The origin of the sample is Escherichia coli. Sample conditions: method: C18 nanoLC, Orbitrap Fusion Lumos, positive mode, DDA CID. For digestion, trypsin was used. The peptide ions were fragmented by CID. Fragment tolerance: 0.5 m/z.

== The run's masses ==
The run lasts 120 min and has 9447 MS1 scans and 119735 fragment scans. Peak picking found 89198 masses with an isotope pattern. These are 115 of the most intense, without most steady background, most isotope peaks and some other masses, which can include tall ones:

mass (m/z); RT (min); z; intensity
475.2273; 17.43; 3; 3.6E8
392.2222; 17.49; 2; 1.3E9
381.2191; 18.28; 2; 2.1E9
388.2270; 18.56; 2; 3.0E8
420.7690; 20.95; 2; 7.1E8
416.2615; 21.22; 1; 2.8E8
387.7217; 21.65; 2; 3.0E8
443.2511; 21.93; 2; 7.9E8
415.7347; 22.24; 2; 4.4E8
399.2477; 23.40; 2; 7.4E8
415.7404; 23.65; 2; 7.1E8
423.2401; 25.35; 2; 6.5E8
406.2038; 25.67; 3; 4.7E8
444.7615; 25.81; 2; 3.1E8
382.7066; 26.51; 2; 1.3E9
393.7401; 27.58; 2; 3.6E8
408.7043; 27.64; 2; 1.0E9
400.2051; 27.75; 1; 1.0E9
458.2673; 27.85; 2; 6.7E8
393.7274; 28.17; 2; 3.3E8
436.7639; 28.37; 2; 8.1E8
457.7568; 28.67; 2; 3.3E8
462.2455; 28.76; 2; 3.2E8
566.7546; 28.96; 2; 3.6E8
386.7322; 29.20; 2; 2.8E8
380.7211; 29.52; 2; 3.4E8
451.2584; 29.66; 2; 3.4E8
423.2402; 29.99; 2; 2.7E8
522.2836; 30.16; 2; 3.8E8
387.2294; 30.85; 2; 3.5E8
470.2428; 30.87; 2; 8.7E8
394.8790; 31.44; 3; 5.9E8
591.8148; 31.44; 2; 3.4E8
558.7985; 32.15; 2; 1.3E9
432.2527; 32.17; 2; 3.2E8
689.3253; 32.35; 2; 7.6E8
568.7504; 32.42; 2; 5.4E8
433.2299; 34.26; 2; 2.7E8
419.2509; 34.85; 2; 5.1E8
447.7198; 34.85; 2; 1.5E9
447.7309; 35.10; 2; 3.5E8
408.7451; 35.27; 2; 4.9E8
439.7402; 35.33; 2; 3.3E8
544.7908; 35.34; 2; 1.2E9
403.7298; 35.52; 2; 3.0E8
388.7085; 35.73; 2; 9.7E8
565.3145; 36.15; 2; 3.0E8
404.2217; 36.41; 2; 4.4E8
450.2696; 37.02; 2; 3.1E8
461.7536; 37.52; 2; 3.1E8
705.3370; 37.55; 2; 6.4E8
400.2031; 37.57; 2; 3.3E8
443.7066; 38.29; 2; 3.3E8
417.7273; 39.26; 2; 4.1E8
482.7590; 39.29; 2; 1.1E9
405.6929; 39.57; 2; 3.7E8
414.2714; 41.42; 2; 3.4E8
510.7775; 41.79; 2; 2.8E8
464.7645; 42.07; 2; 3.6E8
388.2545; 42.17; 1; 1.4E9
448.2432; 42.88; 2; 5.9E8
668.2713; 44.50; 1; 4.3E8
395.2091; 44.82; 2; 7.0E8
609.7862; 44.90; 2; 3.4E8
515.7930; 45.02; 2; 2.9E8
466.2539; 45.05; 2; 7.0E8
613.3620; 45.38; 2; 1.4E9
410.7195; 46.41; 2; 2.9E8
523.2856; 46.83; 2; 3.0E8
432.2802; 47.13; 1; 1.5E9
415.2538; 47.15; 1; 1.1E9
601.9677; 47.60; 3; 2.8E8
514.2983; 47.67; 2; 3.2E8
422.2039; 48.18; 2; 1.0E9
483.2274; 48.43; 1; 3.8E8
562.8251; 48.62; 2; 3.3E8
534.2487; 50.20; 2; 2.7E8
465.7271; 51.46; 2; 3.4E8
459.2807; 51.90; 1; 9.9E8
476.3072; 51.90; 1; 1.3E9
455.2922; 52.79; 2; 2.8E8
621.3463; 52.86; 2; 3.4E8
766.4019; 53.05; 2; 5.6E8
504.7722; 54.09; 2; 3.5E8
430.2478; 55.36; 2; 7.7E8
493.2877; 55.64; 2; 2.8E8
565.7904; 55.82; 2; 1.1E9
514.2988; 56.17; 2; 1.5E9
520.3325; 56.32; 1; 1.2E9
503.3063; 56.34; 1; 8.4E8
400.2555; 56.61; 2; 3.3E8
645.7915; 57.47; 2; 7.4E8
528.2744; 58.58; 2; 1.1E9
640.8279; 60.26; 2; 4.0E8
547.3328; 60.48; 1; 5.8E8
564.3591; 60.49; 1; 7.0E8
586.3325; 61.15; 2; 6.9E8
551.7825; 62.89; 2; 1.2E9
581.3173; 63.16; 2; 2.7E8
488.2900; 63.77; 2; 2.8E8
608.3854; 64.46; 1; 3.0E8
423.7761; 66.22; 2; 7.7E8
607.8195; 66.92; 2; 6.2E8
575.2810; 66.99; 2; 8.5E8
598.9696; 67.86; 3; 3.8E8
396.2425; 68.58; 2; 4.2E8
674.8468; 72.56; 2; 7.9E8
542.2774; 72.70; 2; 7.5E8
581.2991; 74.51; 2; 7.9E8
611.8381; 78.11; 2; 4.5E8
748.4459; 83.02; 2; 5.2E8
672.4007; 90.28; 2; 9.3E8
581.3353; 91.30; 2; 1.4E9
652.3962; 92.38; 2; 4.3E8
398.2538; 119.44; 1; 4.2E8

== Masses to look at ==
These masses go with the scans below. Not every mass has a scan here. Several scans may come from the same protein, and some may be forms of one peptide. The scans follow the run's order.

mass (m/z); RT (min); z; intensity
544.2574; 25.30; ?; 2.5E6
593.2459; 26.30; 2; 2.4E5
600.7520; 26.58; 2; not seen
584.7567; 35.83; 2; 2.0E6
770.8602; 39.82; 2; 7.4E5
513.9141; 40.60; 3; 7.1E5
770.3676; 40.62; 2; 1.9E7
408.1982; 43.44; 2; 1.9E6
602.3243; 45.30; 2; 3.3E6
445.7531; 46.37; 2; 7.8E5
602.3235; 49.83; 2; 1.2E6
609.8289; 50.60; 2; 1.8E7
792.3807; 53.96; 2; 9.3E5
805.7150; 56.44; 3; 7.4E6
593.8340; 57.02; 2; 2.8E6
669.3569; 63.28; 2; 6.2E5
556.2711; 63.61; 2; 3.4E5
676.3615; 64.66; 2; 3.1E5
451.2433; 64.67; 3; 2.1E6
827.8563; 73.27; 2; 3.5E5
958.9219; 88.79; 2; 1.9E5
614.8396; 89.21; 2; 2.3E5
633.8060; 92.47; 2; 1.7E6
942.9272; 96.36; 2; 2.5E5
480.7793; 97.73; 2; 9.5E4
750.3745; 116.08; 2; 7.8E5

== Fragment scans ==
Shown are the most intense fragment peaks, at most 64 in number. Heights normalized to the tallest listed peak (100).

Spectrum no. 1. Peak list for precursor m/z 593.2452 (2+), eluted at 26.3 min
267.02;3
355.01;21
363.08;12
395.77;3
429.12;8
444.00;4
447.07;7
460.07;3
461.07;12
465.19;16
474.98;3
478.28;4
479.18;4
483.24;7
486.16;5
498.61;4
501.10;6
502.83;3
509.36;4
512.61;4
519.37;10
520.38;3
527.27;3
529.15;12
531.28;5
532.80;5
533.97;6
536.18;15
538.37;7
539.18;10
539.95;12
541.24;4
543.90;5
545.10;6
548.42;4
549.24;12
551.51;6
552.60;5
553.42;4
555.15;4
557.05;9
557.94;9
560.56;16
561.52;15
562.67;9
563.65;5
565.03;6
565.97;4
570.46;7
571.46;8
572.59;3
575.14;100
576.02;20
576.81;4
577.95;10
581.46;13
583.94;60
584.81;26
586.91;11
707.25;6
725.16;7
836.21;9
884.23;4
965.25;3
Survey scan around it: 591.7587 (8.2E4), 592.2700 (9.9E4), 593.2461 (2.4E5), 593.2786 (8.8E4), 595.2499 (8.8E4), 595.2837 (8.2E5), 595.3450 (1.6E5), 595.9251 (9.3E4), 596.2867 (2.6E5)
Candidate: GYEEM(+15.99)VNN(+0.98)GR (65%); else GYEEM(+15.99)VN(+0.98)NGR (30%)
The doubt is over which residue is modified.
Fragments explained for the leading candidate:
583.94: precursor-H2O^2
461.07: y4 or b4-H2O
836.21: y7
725.16: b6
479.18: b4
444.00: y4-NH3
965.25: y8

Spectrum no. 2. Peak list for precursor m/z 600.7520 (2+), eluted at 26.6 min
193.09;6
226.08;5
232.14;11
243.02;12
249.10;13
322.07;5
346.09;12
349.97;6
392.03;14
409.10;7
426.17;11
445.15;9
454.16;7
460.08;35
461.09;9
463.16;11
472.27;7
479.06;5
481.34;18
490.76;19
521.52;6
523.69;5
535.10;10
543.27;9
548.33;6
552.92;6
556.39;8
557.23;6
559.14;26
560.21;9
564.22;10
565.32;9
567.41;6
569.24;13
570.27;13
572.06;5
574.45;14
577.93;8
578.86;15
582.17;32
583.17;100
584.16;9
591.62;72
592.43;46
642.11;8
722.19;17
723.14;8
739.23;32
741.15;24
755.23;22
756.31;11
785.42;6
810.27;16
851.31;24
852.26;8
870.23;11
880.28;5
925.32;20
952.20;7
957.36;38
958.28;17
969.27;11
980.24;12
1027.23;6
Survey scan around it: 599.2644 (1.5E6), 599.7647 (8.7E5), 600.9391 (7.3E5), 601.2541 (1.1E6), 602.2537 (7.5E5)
Candidate: GYEEM(+31.99)VNNGR (90%)
Peaks accounted for:
591.62: precursor-H2O^2
460.08: y4
559.14: y5
741.15: b6
851.31: y7
490.76: y8^2
722.19: y6
980.24: y8
346.09: y3
426.17: y7^2
232.14: y2
969.27: b8
560.21: y5 isotope
642.11: b5
852.26: y7 isotope
952.20: b8-NH3
193.09: a2
349.97: b3
572.06: y9^2
479.06: b4
322.07: a3

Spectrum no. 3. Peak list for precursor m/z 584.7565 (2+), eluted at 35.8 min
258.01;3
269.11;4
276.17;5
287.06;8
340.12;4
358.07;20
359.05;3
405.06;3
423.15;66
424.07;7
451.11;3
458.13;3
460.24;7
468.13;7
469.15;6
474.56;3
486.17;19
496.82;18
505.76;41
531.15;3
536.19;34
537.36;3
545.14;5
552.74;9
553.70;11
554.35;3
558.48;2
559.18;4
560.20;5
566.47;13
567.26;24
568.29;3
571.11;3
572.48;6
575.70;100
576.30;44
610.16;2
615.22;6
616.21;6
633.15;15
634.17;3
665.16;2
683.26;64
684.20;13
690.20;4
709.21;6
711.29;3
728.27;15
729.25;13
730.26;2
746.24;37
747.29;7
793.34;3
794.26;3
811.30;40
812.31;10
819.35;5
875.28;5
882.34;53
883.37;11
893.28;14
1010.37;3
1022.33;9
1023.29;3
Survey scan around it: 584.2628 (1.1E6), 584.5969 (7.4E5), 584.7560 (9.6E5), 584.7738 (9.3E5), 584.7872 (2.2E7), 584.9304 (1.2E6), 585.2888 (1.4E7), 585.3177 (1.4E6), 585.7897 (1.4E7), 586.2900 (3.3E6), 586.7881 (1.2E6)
Relative to scan 2, the neutral mass is about 31.99 Da lighter. Recurring here: scan 2's y4 and y5. Moved by the same mass: scan 2's b5 to 610.16, b6 to 709.21, y6 to 690.20, y7 to 819.35.
Candidate: GYEEMVNNGR (95%)
Peaks accounted for:
575.70: precursor-H2O^2
460.24: y4
709.21: b6
819.35: y7
559.18: y5
690.20: y6
451.11: a4
610.16: b5

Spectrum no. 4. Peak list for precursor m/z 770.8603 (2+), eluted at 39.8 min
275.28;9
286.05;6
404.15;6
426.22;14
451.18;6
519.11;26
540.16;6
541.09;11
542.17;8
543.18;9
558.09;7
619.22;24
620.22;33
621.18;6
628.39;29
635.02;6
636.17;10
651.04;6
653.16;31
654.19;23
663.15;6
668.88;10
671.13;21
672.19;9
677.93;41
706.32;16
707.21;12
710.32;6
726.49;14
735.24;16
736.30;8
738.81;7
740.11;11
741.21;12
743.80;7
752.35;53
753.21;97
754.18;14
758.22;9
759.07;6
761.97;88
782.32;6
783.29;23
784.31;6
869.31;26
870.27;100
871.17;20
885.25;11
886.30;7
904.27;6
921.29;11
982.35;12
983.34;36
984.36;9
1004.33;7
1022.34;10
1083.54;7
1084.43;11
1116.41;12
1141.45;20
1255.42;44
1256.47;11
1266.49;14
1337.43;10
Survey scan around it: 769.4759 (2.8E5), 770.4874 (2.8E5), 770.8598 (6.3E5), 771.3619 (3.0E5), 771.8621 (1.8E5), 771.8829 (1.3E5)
Candidate: DAVNGTISYTN(+0.98)EAGK (98%)
Peaks accounted for:
870.27: y8
761.97: precursor-H2O^2
1255.42: y12
677.93: y13^2
983.34: y9
620.22: y6
653.16: b7-H2O
628.39: y12^2
519.11: y5
619.22: y12-H2O^2
783.29: y7
671.13: b7
871.17: y8 isotope
1141.45: y11
1266.49: b12
741.21: b8-NH3
1084.43: y10
1256.47: y12 isotope
921.29: b9
541.09: b6-NH3
668.88: y13-H2O^2
1337.43: b13
1022.34: b10
672.19: b7 isotope
984.36: y9 isotope
543.18: y10^2
758.22: b8
1004.33: b10-H2O
558.09: b6
904.27: b9-NH3
404.15: y4
621.18: y6 isotope
540.16: b6-H2O
286.05: b3
784.31: y7 isotope

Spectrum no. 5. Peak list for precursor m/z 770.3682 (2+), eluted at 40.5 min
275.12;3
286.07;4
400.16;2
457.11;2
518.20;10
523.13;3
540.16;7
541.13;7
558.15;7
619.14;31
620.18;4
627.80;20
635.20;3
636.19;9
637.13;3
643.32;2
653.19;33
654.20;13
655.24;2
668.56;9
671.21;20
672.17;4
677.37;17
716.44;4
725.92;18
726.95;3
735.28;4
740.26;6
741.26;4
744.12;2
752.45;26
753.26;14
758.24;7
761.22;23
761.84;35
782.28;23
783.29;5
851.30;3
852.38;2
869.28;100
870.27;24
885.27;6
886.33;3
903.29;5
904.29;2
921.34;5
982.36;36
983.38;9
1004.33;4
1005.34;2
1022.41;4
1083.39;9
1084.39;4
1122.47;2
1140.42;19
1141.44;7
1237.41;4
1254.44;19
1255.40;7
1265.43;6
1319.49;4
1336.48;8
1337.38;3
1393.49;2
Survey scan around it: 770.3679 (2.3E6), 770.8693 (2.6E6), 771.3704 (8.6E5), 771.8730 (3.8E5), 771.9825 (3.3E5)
Against scan 4, this peptide measures about 0.98 Da lighter. Shared peaks include scan 4's b3, b6, b7, b8, b9 and b10.
Candidate: DAVNGTISYTNEAGK (99%)
Peaks accounted for:
869.28: y8
982.36: y9
653.19: b7-H2O
619.14: y6
870.27: y8 isotope
761.22: precursor-H2O^2
782.28: y7
627.80: y12^2
671.21: b7
1140.42: y11
1254.44: y12
677.37: y13^2
518.20: y5
983.38: y9 isotope
1083.39: y10
1336.48: b13
1255.40: y12 isotope
558.15: b6
1141.44: y11 isotope
540.16: b6-H2O
758.24: b8
740.26: b8-H2O
1265.43: b12
783.29: y7 isotope
903.29: b9-H2O
921.34: b9
1022.41: b10
620.18: y6 isotope
672.17: b7 isotope
1084.39: y10 isotope
1004.33: b10-H2O
286.07: b3
1319.49: b13-NH3
275.12: y3
851.30: y8-H2O
1337.38: b13 isotope
400.16: b4
643.32: a7
1393.49: b14
1122.47: y11-H2O
457.11: b5

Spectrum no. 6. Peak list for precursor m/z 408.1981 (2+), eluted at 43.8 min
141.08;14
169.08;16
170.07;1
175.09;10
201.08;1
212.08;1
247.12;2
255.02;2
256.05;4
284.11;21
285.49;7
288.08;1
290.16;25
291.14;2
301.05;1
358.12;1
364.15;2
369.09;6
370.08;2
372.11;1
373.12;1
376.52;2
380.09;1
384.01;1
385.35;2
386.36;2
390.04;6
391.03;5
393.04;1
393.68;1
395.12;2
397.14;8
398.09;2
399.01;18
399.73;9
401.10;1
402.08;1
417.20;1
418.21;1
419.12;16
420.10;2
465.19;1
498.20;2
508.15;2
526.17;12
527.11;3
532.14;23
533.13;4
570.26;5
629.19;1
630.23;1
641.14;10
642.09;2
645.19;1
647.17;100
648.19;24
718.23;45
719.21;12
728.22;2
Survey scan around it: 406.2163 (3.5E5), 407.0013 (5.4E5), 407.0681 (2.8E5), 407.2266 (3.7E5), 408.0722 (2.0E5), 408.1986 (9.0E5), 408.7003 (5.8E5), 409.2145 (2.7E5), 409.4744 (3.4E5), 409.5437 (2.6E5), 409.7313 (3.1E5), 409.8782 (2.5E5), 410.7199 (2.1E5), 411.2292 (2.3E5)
Candidate: PADLEDR (99%)
Peaks accounted for:
647.17: y5
718.23: y6
290.16: y2
648.19: y5 isotope
532.14: y4
284.11: b3
399.01: precursor-H2O^2
419.12: y3
169.08: b2
141.08: a2
526.17: b5
719.21: y6 isotope
175.09: y1
641.14: b6
397.14: b4
369.09: a4
533.13: y4 isotope
256.05: a3
527.11: b5 isotope
498.20: a5
642.09: b6 isotope
420.10: y3 isotope
398.09: b4 isotope

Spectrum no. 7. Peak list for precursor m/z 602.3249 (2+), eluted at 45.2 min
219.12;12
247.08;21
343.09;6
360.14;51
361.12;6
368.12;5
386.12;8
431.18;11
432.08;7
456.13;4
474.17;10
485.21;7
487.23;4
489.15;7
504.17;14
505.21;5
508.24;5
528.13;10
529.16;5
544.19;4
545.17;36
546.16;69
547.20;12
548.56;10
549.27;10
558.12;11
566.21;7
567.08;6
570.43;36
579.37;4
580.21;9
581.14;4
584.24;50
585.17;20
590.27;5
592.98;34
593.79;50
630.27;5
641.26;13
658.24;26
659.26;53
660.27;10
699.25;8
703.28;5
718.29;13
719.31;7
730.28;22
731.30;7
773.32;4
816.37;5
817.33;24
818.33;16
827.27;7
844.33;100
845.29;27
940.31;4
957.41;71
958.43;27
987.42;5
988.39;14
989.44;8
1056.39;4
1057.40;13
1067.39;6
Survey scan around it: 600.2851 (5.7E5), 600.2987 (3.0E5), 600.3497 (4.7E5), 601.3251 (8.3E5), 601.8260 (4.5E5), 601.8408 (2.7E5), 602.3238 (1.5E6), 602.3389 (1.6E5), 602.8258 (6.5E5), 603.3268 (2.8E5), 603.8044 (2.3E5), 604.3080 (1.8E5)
Candidate: M(+15.99)VINALNAN(+0.98)VK (75%); else M(+15.99)VINALN(+0.98)ANVK (20%)
The doubt is over which residue is modified.
Fragments explained for the leading candidate:
844.33: y8
957.41: y9
546.16: y5
659.26: y6
360.14: b3
545.17: b5
592.98: precursor-H2O^2
845.29: y8 isotope
658.24: b6
730.28: y7
247.08: b2
1057.40: b10
641.26: b6-NH3
219.12: a2
547.20: y5 isotope
660.27: y6 isotope
474.17: b4
528.13: b5-NH3 or y5-H2O
827.27: y8-NH3
731.30: y7 isotope
361.12: y3
630.27: a6
456.13: b4-H2O

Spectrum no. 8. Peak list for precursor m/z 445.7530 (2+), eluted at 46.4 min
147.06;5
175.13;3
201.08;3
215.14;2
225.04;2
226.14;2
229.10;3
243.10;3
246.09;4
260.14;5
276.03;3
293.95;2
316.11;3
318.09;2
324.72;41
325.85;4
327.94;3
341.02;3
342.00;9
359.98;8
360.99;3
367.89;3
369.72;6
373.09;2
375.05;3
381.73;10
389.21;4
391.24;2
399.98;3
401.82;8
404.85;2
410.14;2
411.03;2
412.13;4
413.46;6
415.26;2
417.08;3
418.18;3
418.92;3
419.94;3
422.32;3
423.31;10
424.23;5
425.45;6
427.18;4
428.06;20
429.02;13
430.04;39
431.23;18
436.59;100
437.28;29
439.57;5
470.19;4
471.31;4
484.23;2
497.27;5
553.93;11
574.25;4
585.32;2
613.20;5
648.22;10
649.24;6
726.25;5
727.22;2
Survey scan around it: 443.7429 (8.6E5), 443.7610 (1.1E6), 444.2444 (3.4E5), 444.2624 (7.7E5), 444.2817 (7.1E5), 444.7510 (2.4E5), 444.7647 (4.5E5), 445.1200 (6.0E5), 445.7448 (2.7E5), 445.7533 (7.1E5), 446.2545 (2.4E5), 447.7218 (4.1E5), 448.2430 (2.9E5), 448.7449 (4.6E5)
Candidate: ELPQYIK (98%)
Peaks accounted for:
436.59: precursor-H2O^2
324.72: y5^2
381.73: y6^2
648.22: y5
423.31: y3
147.06: y1
726.25: b6-H2O
613.20: b5-H2O
260.14: y2
225.04: b2-H2O
215.14: a2

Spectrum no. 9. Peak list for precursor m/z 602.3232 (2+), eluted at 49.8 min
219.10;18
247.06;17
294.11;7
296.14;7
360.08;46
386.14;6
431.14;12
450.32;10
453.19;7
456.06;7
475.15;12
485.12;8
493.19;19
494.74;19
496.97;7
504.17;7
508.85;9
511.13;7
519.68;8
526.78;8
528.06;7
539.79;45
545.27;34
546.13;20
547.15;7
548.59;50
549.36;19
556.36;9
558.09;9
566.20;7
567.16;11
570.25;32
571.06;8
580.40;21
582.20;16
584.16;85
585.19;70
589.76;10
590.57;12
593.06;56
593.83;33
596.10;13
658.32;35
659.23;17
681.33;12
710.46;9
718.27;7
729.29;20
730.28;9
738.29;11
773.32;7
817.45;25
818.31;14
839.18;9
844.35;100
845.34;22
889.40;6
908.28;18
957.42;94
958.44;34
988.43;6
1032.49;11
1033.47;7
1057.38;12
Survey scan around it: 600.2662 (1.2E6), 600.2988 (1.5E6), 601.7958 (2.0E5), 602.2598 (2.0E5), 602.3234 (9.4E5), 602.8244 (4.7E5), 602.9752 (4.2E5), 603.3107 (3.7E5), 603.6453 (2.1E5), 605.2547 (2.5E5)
Candidate: M(+15.99)VIN(+0.98)ALNANVK (90%); else M(+15.99)VINALN(+0.98)ANVK (5%)
The doubt is over which residue is modified.
Fragments explained for the leading candidate:
844.35: y8
957.42: y9
593.06: precursor-H2O^2
360.08: y3 or b3
658.32: y6
545.27: y5
845.34: y8 isotope
729.29: y7
219.10: a2
247.06: b2
475.15: b4
431.14: y4
1057.38: b10
730.28: y7 isotope
773.32: b7

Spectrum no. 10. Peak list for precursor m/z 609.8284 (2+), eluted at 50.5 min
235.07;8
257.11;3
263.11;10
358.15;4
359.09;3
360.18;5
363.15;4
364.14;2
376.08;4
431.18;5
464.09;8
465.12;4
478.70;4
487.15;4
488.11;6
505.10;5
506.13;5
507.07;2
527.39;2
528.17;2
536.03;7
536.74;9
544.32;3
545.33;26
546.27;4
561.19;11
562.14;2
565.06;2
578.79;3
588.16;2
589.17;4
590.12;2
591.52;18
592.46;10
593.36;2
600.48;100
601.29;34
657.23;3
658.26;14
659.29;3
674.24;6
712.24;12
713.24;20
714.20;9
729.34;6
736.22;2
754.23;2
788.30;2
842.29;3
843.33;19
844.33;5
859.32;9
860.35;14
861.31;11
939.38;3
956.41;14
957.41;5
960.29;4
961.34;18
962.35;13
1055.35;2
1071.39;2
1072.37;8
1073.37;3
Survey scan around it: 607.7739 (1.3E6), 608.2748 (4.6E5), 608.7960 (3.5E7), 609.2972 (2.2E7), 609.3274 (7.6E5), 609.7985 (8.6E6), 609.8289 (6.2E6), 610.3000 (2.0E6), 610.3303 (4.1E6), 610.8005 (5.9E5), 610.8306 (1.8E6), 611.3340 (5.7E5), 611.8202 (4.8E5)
Relative to scan 9, this peptide measures about 15.01 Da heavier. The peaks in common include scan 9's y4, y5, y6 and y7. Moved by the same mass: that scan's b7 to 788.30, b10 to 1072.37.
Candidate: M(+31.99)VINALNANVK (85%)
Peaks accounted for:
600.48: precursor-H2O^2
545.33: y5
843.33: y8
658.26: y6
956.41: y9
712.24: y7-NH3
561.19: b5
263.11: b2
859.32: b8
235.07: a2
1072.37: b10
729.34: y7
674.24: b6
844.33: y8 isotope
431.18: y4
957.41: y9 isotope
360.18: y3
478.70: y9^2
358.15: b3-H2O
376.08: b3
546.27: y5 isotope
659.29: y6 isotope
842.29: b8-NH3
657.23: b6-NH3
939.38: y9-NH3
1073.37: b10 isotope
562.14: b5 isotope
788.30: b7

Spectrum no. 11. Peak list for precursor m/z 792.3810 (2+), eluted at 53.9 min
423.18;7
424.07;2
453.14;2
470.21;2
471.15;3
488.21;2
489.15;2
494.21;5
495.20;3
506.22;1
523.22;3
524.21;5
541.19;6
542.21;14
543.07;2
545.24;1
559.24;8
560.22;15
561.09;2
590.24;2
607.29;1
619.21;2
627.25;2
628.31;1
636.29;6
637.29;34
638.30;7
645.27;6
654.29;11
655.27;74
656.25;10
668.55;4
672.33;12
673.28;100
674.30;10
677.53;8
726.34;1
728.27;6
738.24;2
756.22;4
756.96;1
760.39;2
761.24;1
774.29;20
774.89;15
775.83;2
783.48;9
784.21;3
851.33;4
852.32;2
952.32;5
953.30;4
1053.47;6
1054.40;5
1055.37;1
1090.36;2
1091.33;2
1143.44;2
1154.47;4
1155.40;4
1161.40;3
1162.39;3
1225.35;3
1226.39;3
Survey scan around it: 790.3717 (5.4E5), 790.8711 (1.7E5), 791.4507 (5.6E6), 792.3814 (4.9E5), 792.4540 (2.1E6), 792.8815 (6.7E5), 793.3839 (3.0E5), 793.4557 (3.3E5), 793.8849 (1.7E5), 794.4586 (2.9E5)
Candidate: TEQATTTDELAFTR (90%)
Peaks accounted for:
783.48: precursor-H2O^2
677.53: y12^2
423.18: y3
1053.47: y9
494.21: y4
952.32: y8
1054.40: y9 isotope
1154.47: y10
1155.40: y10 isotope
953.30: y8 isotope
851.33: y7
1161.40: b11
1162.39: b11 isotope
1090.36: b10
424.07: y3 isotope
852.32: y7 isotope
1091.33: b10 isotope

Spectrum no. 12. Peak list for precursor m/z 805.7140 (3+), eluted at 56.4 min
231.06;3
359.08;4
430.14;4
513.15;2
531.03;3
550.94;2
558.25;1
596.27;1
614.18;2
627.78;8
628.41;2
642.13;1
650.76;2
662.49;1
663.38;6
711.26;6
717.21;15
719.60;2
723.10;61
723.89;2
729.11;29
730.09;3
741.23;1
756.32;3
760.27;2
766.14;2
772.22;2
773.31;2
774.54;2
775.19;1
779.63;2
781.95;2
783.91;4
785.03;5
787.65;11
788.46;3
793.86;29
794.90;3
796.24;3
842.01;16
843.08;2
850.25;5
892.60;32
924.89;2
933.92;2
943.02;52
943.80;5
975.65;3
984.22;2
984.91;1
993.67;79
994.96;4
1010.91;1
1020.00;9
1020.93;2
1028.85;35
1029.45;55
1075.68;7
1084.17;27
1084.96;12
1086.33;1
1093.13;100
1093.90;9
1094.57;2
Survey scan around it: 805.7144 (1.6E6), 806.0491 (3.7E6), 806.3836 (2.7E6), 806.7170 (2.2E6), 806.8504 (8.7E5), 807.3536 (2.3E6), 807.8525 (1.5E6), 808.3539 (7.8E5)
Candidate: TEQATTTDELAFTRPYGEQEK (99%)
Peaks accounted for:
1093.13: y19^2
993.67: y17^2
1029.45: y18^2
943.02: y16^2
892.60: y15^2
729.11: y19^3
1084.17: y19-H2O^2
842.01: y14^2
1020.00: y18-H2O^2
627.78: y10^2
663.38: y11^2
850.25: y7
430.14: b4
359.08: b3
231.06: b2
513.15: b5-H2O

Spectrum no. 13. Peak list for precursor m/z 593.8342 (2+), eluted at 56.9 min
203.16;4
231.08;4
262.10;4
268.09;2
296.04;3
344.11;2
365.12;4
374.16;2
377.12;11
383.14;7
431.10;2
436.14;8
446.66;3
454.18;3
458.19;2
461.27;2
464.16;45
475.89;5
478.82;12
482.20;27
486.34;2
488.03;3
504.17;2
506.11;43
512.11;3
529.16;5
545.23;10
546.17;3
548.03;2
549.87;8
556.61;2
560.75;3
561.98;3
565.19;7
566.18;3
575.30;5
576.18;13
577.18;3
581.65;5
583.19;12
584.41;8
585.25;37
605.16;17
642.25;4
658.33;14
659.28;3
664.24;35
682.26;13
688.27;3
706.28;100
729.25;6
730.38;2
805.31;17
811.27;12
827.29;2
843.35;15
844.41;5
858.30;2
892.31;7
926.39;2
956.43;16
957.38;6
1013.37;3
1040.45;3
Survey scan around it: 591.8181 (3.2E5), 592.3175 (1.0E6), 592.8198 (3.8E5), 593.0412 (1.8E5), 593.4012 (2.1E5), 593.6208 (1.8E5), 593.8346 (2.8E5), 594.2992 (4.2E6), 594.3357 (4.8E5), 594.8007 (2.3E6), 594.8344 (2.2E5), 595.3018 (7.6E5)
Compared with scan 10, the neutral mass is about 31.99 Da lighter. Shared peaks include that scan's y4, y5, y6, y7, y8, y9 and y9^2. Shifted by that mass: that scan's b2 to 231.08, b3 to 344.11, b5 to 529.16, b6 to 642.25, b8 to 827.29.
Candidate: MVINALNANVK (99%)
Peaks accounted for:
956.43: y9
843.35: y8
658.33: y6
478.82: y9^2
545.23: y5
729.25: y7
957.38: y9 isotope
529.16: b5
844.41: y8 isotope
365.12: y7^2
231.08: b2
642.25: b6
512.11: b5-NH3
1040.45: b10
546.17: y5 isotope
659.28: y6 isotope
827.29: b8
431.10: y4
344.11: b3
730.38: y7 isotope
458.19: b4

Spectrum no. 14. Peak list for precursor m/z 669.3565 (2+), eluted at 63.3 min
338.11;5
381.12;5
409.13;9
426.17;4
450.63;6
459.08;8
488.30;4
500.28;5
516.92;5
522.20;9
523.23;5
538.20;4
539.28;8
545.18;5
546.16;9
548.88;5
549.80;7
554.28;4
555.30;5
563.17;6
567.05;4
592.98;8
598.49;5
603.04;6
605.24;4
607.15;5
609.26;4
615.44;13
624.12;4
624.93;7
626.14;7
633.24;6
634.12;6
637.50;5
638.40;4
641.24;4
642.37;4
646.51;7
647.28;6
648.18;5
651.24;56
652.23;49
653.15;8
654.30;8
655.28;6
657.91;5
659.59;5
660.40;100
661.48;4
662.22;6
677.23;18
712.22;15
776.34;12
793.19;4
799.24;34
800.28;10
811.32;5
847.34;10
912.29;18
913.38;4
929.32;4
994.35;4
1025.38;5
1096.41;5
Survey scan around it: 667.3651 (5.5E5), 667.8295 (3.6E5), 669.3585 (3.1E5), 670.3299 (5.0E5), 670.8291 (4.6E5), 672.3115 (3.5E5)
Candidate: QLALISGTTDYR (99%)
Peaks accounted for:
660.40: precursor-H2O^2
799.24: y7
912.29: y8
712.22: y6
800.28: y7 isotope
522.20: b5-NH3
409.13: b4-NH3
539.28: b5
338.11: y2
1025.38: y9
1096.41: y10
605.24: y11^2
913.38: y8 isotope
426.17: b4
609.26: b6-NH3
554.28: y4

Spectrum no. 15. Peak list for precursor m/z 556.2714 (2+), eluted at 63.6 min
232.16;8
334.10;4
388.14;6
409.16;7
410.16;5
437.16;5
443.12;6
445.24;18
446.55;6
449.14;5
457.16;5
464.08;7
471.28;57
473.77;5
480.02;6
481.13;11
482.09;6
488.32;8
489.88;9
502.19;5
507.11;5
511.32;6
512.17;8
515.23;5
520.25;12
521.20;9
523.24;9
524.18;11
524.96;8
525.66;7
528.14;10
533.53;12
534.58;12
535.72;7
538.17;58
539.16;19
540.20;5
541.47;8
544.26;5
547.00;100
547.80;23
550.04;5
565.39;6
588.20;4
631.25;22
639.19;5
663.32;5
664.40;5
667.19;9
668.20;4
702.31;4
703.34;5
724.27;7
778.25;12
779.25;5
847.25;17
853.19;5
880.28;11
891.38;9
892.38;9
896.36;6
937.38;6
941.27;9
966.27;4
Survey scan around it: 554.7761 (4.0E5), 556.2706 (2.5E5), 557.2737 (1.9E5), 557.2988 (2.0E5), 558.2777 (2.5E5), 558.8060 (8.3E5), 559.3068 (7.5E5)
Candidate: GLYM(+15.99)WGGVGR (99%)
Peaks accounted for:
547.00: precursor-H2O^2
471.28: y8^2
631.25: y6
445.24: y5
778.25: y7
880.28: b8
481.13: b4
528.14: y9^2
941.27: y8
667.19: b5
232.16: y2
724.27: b6
388.14: y4
937.38: b9
639.19: a5
779.25: y7 isotope
668.20: b5 isotope
334.10: b3

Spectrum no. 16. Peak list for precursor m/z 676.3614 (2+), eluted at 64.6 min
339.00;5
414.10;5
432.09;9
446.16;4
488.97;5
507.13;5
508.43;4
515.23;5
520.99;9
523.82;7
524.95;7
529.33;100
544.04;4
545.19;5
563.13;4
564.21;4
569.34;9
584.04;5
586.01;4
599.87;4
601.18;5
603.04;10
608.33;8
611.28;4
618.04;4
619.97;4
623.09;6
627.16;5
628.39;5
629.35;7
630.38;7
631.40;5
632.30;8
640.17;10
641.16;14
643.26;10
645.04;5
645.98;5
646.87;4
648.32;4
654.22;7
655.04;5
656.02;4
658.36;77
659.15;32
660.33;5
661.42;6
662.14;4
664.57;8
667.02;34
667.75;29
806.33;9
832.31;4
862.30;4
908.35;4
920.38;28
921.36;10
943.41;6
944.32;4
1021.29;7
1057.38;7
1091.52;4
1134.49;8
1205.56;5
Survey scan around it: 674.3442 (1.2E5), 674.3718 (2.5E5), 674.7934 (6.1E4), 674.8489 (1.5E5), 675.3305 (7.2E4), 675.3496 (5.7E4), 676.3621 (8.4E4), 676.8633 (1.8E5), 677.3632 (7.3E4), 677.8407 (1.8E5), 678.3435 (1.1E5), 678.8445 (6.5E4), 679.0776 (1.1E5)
Candidate: FFHNYQALLAK (99%)
Peaks accounted for:
529.33: y9^2
667.02: precursor-H2O^2
920.38: y8
603.04: y10^2 or b10^2
921.36: y8 isotope
643.26: y6
806.33: y7
432.09: b3
1134.49: b9
1057.38: y9
1021.29: b8
515.23: y5
1205.56: b10
414.10: b3-H2O
908.35: b7

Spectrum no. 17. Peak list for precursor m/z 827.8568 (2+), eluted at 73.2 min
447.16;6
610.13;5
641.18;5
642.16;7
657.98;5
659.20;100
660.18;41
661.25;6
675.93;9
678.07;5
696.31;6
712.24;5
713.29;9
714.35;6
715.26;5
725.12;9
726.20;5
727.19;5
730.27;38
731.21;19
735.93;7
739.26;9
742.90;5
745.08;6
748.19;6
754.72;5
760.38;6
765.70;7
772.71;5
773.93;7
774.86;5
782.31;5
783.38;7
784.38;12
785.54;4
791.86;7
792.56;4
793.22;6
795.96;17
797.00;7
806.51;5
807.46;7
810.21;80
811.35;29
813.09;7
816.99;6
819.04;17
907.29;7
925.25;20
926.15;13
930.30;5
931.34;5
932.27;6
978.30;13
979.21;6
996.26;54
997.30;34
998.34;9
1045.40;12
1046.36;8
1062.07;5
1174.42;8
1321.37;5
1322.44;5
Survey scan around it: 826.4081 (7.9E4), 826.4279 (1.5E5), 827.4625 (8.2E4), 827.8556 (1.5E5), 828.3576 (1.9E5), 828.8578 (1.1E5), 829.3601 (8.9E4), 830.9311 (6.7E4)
Candidate: M(+15.99)ADFEDSLAPDWNK (99%)
Peaks accounted for:
659.20: y5
996.26: b9
660.18: y5 isotope
730.27: y6
997.30: b9 isotope
925.25: b8
731.21: y6 isotope
819.04: precursor-H2O^2
978.30: b9-H2O
926.15: b8 isotope
1045.40: y9
725.12: b6
713.29: y6-NH3
1046.36: y9 isotope
1174.42: y10
907.29: b8-H2O
642.16: y5-NH3
979.21: b9-H2O isotope
447.16: y3
610.13: b5
726.20: b6 isotope
930.30: y8
712.24: y6-H2O
641.18: y5-H2O

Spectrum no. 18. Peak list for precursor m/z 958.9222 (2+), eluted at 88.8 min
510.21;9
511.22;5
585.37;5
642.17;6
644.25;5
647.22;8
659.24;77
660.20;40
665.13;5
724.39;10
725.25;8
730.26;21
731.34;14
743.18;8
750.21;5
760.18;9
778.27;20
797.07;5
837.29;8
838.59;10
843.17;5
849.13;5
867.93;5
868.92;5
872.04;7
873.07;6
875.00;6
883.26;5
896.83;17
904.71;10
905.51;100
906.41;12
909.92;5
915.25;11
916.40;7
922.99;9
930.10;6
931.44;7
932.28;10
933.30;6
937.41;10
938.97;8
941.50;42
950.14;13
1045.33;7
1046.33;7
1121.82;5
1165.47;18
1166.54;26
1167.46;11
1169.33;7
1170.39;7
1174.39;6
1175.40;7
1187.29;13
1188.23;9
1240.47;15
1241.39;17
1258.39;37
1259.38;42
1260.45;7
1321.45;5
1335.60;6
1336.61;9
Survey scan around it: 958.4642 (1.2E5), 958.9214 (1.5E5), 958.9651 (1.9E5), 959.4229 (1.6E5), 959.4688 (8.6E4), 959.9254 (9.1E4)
Candidate: VFM(+31.99)ADFEDSLAPDWNK (35%)
Peaks accounted for:
659.24: y5
660.20: y5 isotope
1258.39: b11
730.26: y6
1240.47: b11-H2O
950.14: precursor-H2O^2
1187.29: b10
1188.23: b10 isotope
743.18: b6
1045.33: y9
1169.33: b10-H2O
1174.39: y10
642.17: y5-NH3
843.17: y7
1321.45: y11

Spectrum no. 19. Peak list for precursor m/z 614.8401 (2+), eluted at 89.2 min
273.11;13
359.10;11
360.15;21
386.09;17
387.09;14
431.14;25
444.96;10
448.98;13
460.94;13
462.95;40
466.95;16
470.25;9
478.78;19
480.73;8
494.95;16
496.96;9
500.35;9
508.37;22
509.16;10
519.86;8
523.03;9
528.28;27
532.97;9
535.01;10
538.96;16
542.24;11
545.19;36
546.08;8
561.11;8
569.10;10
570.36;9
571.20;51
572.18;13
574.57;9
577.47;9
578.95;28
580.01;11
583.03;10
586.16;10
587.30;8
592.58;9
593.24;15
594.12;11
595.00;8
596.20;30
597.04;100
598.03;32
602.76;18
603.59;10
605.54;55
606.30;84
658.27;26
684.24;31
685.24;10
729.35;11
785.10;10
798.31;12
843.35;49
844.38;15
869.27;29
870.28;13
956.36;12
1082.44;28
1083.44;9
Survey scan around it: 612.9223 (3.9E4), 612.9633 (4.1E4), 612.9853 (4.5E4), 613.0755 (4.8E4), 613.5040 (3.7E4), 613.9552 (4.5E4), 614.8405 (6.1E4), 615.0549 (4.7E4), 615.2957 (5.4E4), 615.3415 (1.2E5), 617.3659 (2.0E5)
Compared with scan 9, the neutral mass is about 25.03 Da heavier. The peaks in common include scan 9's y4, y5, y6 and y7. Moved by the same mass: scan 9's b7 to 798.31, b10 to 1082.44.
Candidate: (+26.02)-M(+15.99)VINALNANVK (90%)
Peaks accounted for:
605.54: precursor-H2O^2
571.20: b5
843.35: y8
545.19: y5
684.24: b6
869.27: b8
1082.44: b10
658.27: y6
431.14: y4
360.15: y3
478.78: y9^2
386.09: b3
844.38: y8 isotope
870.28: b8 isotope
572.18: b5 isotope
273.11: b2 or y5^2
798.31: b7
956.36: y9
729.35: y7
685.24: b6 isotope
1083.44: b10 isotope
546.08: y5 isotope
519.86: y10-NH3^2

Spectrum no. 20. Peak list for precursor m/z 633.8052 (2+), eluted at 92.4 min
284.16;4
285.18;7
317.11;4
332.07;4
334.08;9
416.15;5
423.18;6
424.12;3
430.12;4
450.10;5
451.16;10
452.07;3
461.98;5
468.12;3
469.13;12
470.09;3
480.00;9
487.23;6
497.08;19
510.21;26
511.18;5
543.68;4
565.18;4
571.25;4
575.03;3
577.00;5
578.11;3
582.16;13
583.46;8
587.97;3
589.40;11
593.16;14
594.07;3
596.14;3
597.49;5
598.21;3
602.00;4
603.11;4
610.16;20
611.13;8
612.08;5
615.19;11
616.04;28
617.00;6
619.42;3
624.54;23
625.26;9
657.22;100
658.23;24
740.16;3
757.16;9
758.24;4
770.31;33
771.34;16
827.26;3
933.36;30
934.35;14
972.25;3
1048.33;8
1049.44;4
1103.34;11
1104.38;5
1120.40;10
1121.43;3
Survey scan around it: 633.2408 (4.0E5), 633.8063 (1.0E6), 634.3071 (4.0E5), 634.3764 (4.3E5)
Candidate: W(+31.99)DYIFSYIK (90%)
Peaks accounted for:
657.22: y5
770.31: y6
933.36: y7
510.21: y4
658.23: y5 isotope
624.54: precursor-H2O^2
610.16: b4
497.08: b3
771.34: y6 isotope
934.35: y7 isotope
582.16: a4
469.13: a3
1120.40: b8
480.00: b3-NH3
334.08: b2
757.16: b5
1048.33: y8
611.13: b4 isotope
423.18: y3
511.18: y4 isotope
1049.44: y8 isotope
758.24: b5 isotope
1121.43: b8 isotope

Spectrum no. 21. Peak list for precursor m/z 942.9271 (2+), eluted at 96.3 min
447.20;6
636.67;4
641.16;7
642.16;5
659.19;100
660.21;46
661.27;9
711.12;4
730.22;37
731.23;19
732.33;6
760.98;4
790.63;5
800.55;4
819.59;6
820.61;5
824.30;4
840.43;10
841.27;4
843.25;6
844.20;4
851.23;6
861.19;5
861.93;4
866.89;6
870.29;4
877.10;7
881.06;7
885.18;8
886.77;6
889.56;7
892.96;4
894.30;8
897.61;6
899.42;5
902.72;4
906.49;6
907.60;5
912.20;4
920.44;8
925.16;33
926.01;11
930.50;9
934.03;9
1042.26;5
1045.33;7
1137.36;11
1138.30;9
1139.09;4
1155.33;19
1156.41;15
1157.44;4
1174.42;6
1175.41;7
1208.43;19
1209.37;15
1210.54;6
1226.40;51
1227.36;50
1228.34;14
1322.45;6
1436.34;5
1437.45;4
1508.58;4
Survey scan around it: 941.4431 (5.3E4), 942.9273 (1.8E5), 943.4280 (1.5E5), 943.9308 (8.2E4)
Compared with scan 17, the neutral mass is about 230.14 Da heavier. Shared peaks include scan 17's y3, y5, y6, y8, y9 and y10. Shifted by that mass: scan 17's b5 to 840.43 (b7 here), b8 to 1155.33 (b10 here), b9 to 1226.40 (b11 here).
Candidate: VFMADFEDSLAPDWNK (99%)
Peaks accounted for:
659.19: y5
1226.40: b11
660.21: y5 isotope
730.22: y6
1208.43: b11-H2O
1155.33: b10
731.23: y6 isotope
1209.37: b11-H2O isotope
1137.36: b10-H2O
840.43: b7
930.50: y8
934.03: precursor-H2O^2
1138.30: b10-H2O isotope
641.16: y5-H2O
1045.33: y9
447.20: y3
843.25: y7
1174.42: y10
1042.26: b9
844.20: y7 isotope
711.12: b6
841.27: b7 isotope

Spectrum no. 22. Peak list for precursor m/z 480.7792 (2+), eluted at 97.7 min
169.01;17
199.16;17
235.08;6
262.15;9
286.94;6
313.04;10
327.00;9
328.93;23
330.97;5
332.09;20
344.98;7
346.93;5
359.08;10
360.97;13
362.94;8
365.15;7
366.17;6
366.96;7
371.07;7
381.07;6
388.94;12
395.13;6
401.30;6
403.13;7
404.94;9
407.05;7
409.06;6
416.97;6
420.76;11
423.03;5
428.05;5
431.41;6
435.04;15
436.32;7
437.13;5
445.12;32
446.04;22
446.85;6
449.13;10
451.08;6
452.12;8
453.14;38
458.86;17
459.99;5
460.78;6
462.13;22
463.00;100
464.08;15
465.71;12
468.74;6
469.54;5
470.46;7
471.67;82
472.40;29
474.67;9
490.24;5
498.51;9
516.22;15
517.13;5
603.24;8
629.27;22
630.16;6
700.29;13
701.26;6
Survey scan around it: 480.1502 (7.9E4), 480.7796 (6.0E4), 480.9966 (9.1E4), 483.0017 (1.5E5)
Candidate: LW(+31.99)LALAGGK (85%)
Peaks accounted for:
471.67: precursor-H2O^2
445.12: b3 or y5
629.27: y7 or b5
332.09: b2 or y4
516.22: y6 or b4
700.29: b6
701.26: b6 isotope

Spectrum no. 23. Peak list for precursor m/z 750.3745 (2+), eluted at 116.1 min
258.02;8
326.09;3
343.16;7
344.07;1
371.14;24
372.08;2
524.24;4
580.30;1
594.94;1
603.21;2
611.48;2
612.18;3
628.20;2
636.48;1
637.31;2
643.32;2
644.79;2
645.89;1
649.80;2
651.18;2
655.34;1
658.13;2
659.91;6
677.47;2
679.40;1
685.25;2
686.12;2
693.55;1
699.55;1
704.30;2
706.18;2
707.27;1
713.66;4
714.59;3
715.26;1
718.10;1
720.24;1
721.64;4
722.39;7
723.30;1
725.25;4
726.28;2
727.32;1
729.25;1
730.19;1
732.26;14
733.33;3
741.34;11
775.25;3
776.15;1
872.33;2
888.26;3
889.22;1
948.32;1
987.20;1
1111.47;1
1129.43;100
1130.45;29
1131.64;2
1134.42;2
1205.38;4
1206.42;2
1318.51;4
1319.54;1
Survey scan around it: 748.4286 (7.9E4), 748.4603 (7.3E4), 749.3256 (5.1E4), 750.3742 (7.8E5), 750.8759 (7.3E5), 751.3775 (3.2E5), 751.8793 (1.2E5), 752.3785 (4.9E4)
Candidate: GEAIPGSLFDFALY (99%)
Peaks accounted for:
1129.43: y10
1130.45: y10 isotope
371.14: b4
741.34: precursor-H2O^2
258.02: b3
343.16: a4
1205.38: b12
1318.51: b13
725.25: b8
775.25: y6
888.26: y7
612.18: b7
872.33: b9
372.08: b4 isotope
726.28: b8 isotope
1134.42: b11
1206.42: b12 isotope
889.22: y7 isotope
1319.54: b13 isotope
776.15: y6 isotope

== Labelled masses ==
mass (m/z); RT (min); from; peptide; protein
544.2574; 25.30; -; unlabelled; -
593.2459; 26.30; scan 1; GYEEM(+15.99)VNN(+0.98)GR (site uncertain); glcG
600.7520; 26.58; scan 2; GYEEM(+31.99)VNNGR; glcG
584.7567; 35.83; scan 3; GYEEMVNNGR; glcG
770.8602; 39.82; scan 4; DAVNGTISYTN(+0.98)EAGK; aceB
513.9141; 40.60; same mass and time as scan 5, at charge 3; DAVNGTISYTNEAGK; aceB
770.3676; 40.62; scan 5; DAVNGTISYTNEAGK; aceB
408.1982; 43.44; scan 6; PADLEDR; aceB
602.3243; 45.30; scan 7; M(+15.99)VINALNAN(+0.98)VK (site uncertain); aceB
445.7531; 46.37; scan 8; ELPQYIK; fumB
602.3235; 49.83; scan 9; M(+15.99)VIN(+0.98)ALNANVK (site uncertain); aceB
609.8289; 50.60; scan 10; M(+31.99)VINALNANVK; aceB
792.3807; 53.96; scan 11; TEQATTTDELAFTR; aceB
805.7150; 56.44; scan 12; TEQATTTDELAFTRPYGEQEK; aceB
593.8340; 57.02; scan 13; MVINALNANVK; aceB
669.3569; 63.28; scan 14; QLALISGTTDYR; fadJ
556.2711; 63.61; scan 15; GLYM(+15.99)WGGVGR; zapE
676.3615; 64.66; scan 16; FFHNYQALLAK; aceB
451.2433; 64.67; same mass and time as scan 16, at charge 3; FFHNYQALLAK; aceB
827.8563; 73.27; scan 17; M(+15.99)ADFEDSLAPDWNK; aceB
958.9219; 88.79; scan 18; VFM(+31.99)ADFEDSLAPDWNK (only a guess); aceB, if the peptide is right
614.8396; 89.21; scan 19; (+26.02)-M(+15.99)VINALNANVK; aceB
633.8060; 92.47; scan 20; W(+31.99)DYIFSYIK; aceB
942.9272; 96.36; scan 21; VFMADFEDSLAPDWNK; aceB
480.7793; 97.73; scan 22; LW(+31.99)LALAGGK; zapE
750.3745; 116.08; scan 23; GEAIPGSLFDFALY; aceB

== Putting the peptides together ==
- Scans 4, 5, 6, 7, 9, 10, 11, 12, 13, 16, 17, 19, 20, 21 and 23: 10 peptides of Malate synthase A (aceB, P08997). These scans cover residues 2-22, 84-90, 102-128, 138-152, 181-205 and 277-285 of its 533 residues. Scan 18 may belong here too.
- Scans 15 and 22: 2 peptides of Cell division protein ZapE (zapE, P64613). These scans cover residues 73-82 and 239-247 of its 375 residues.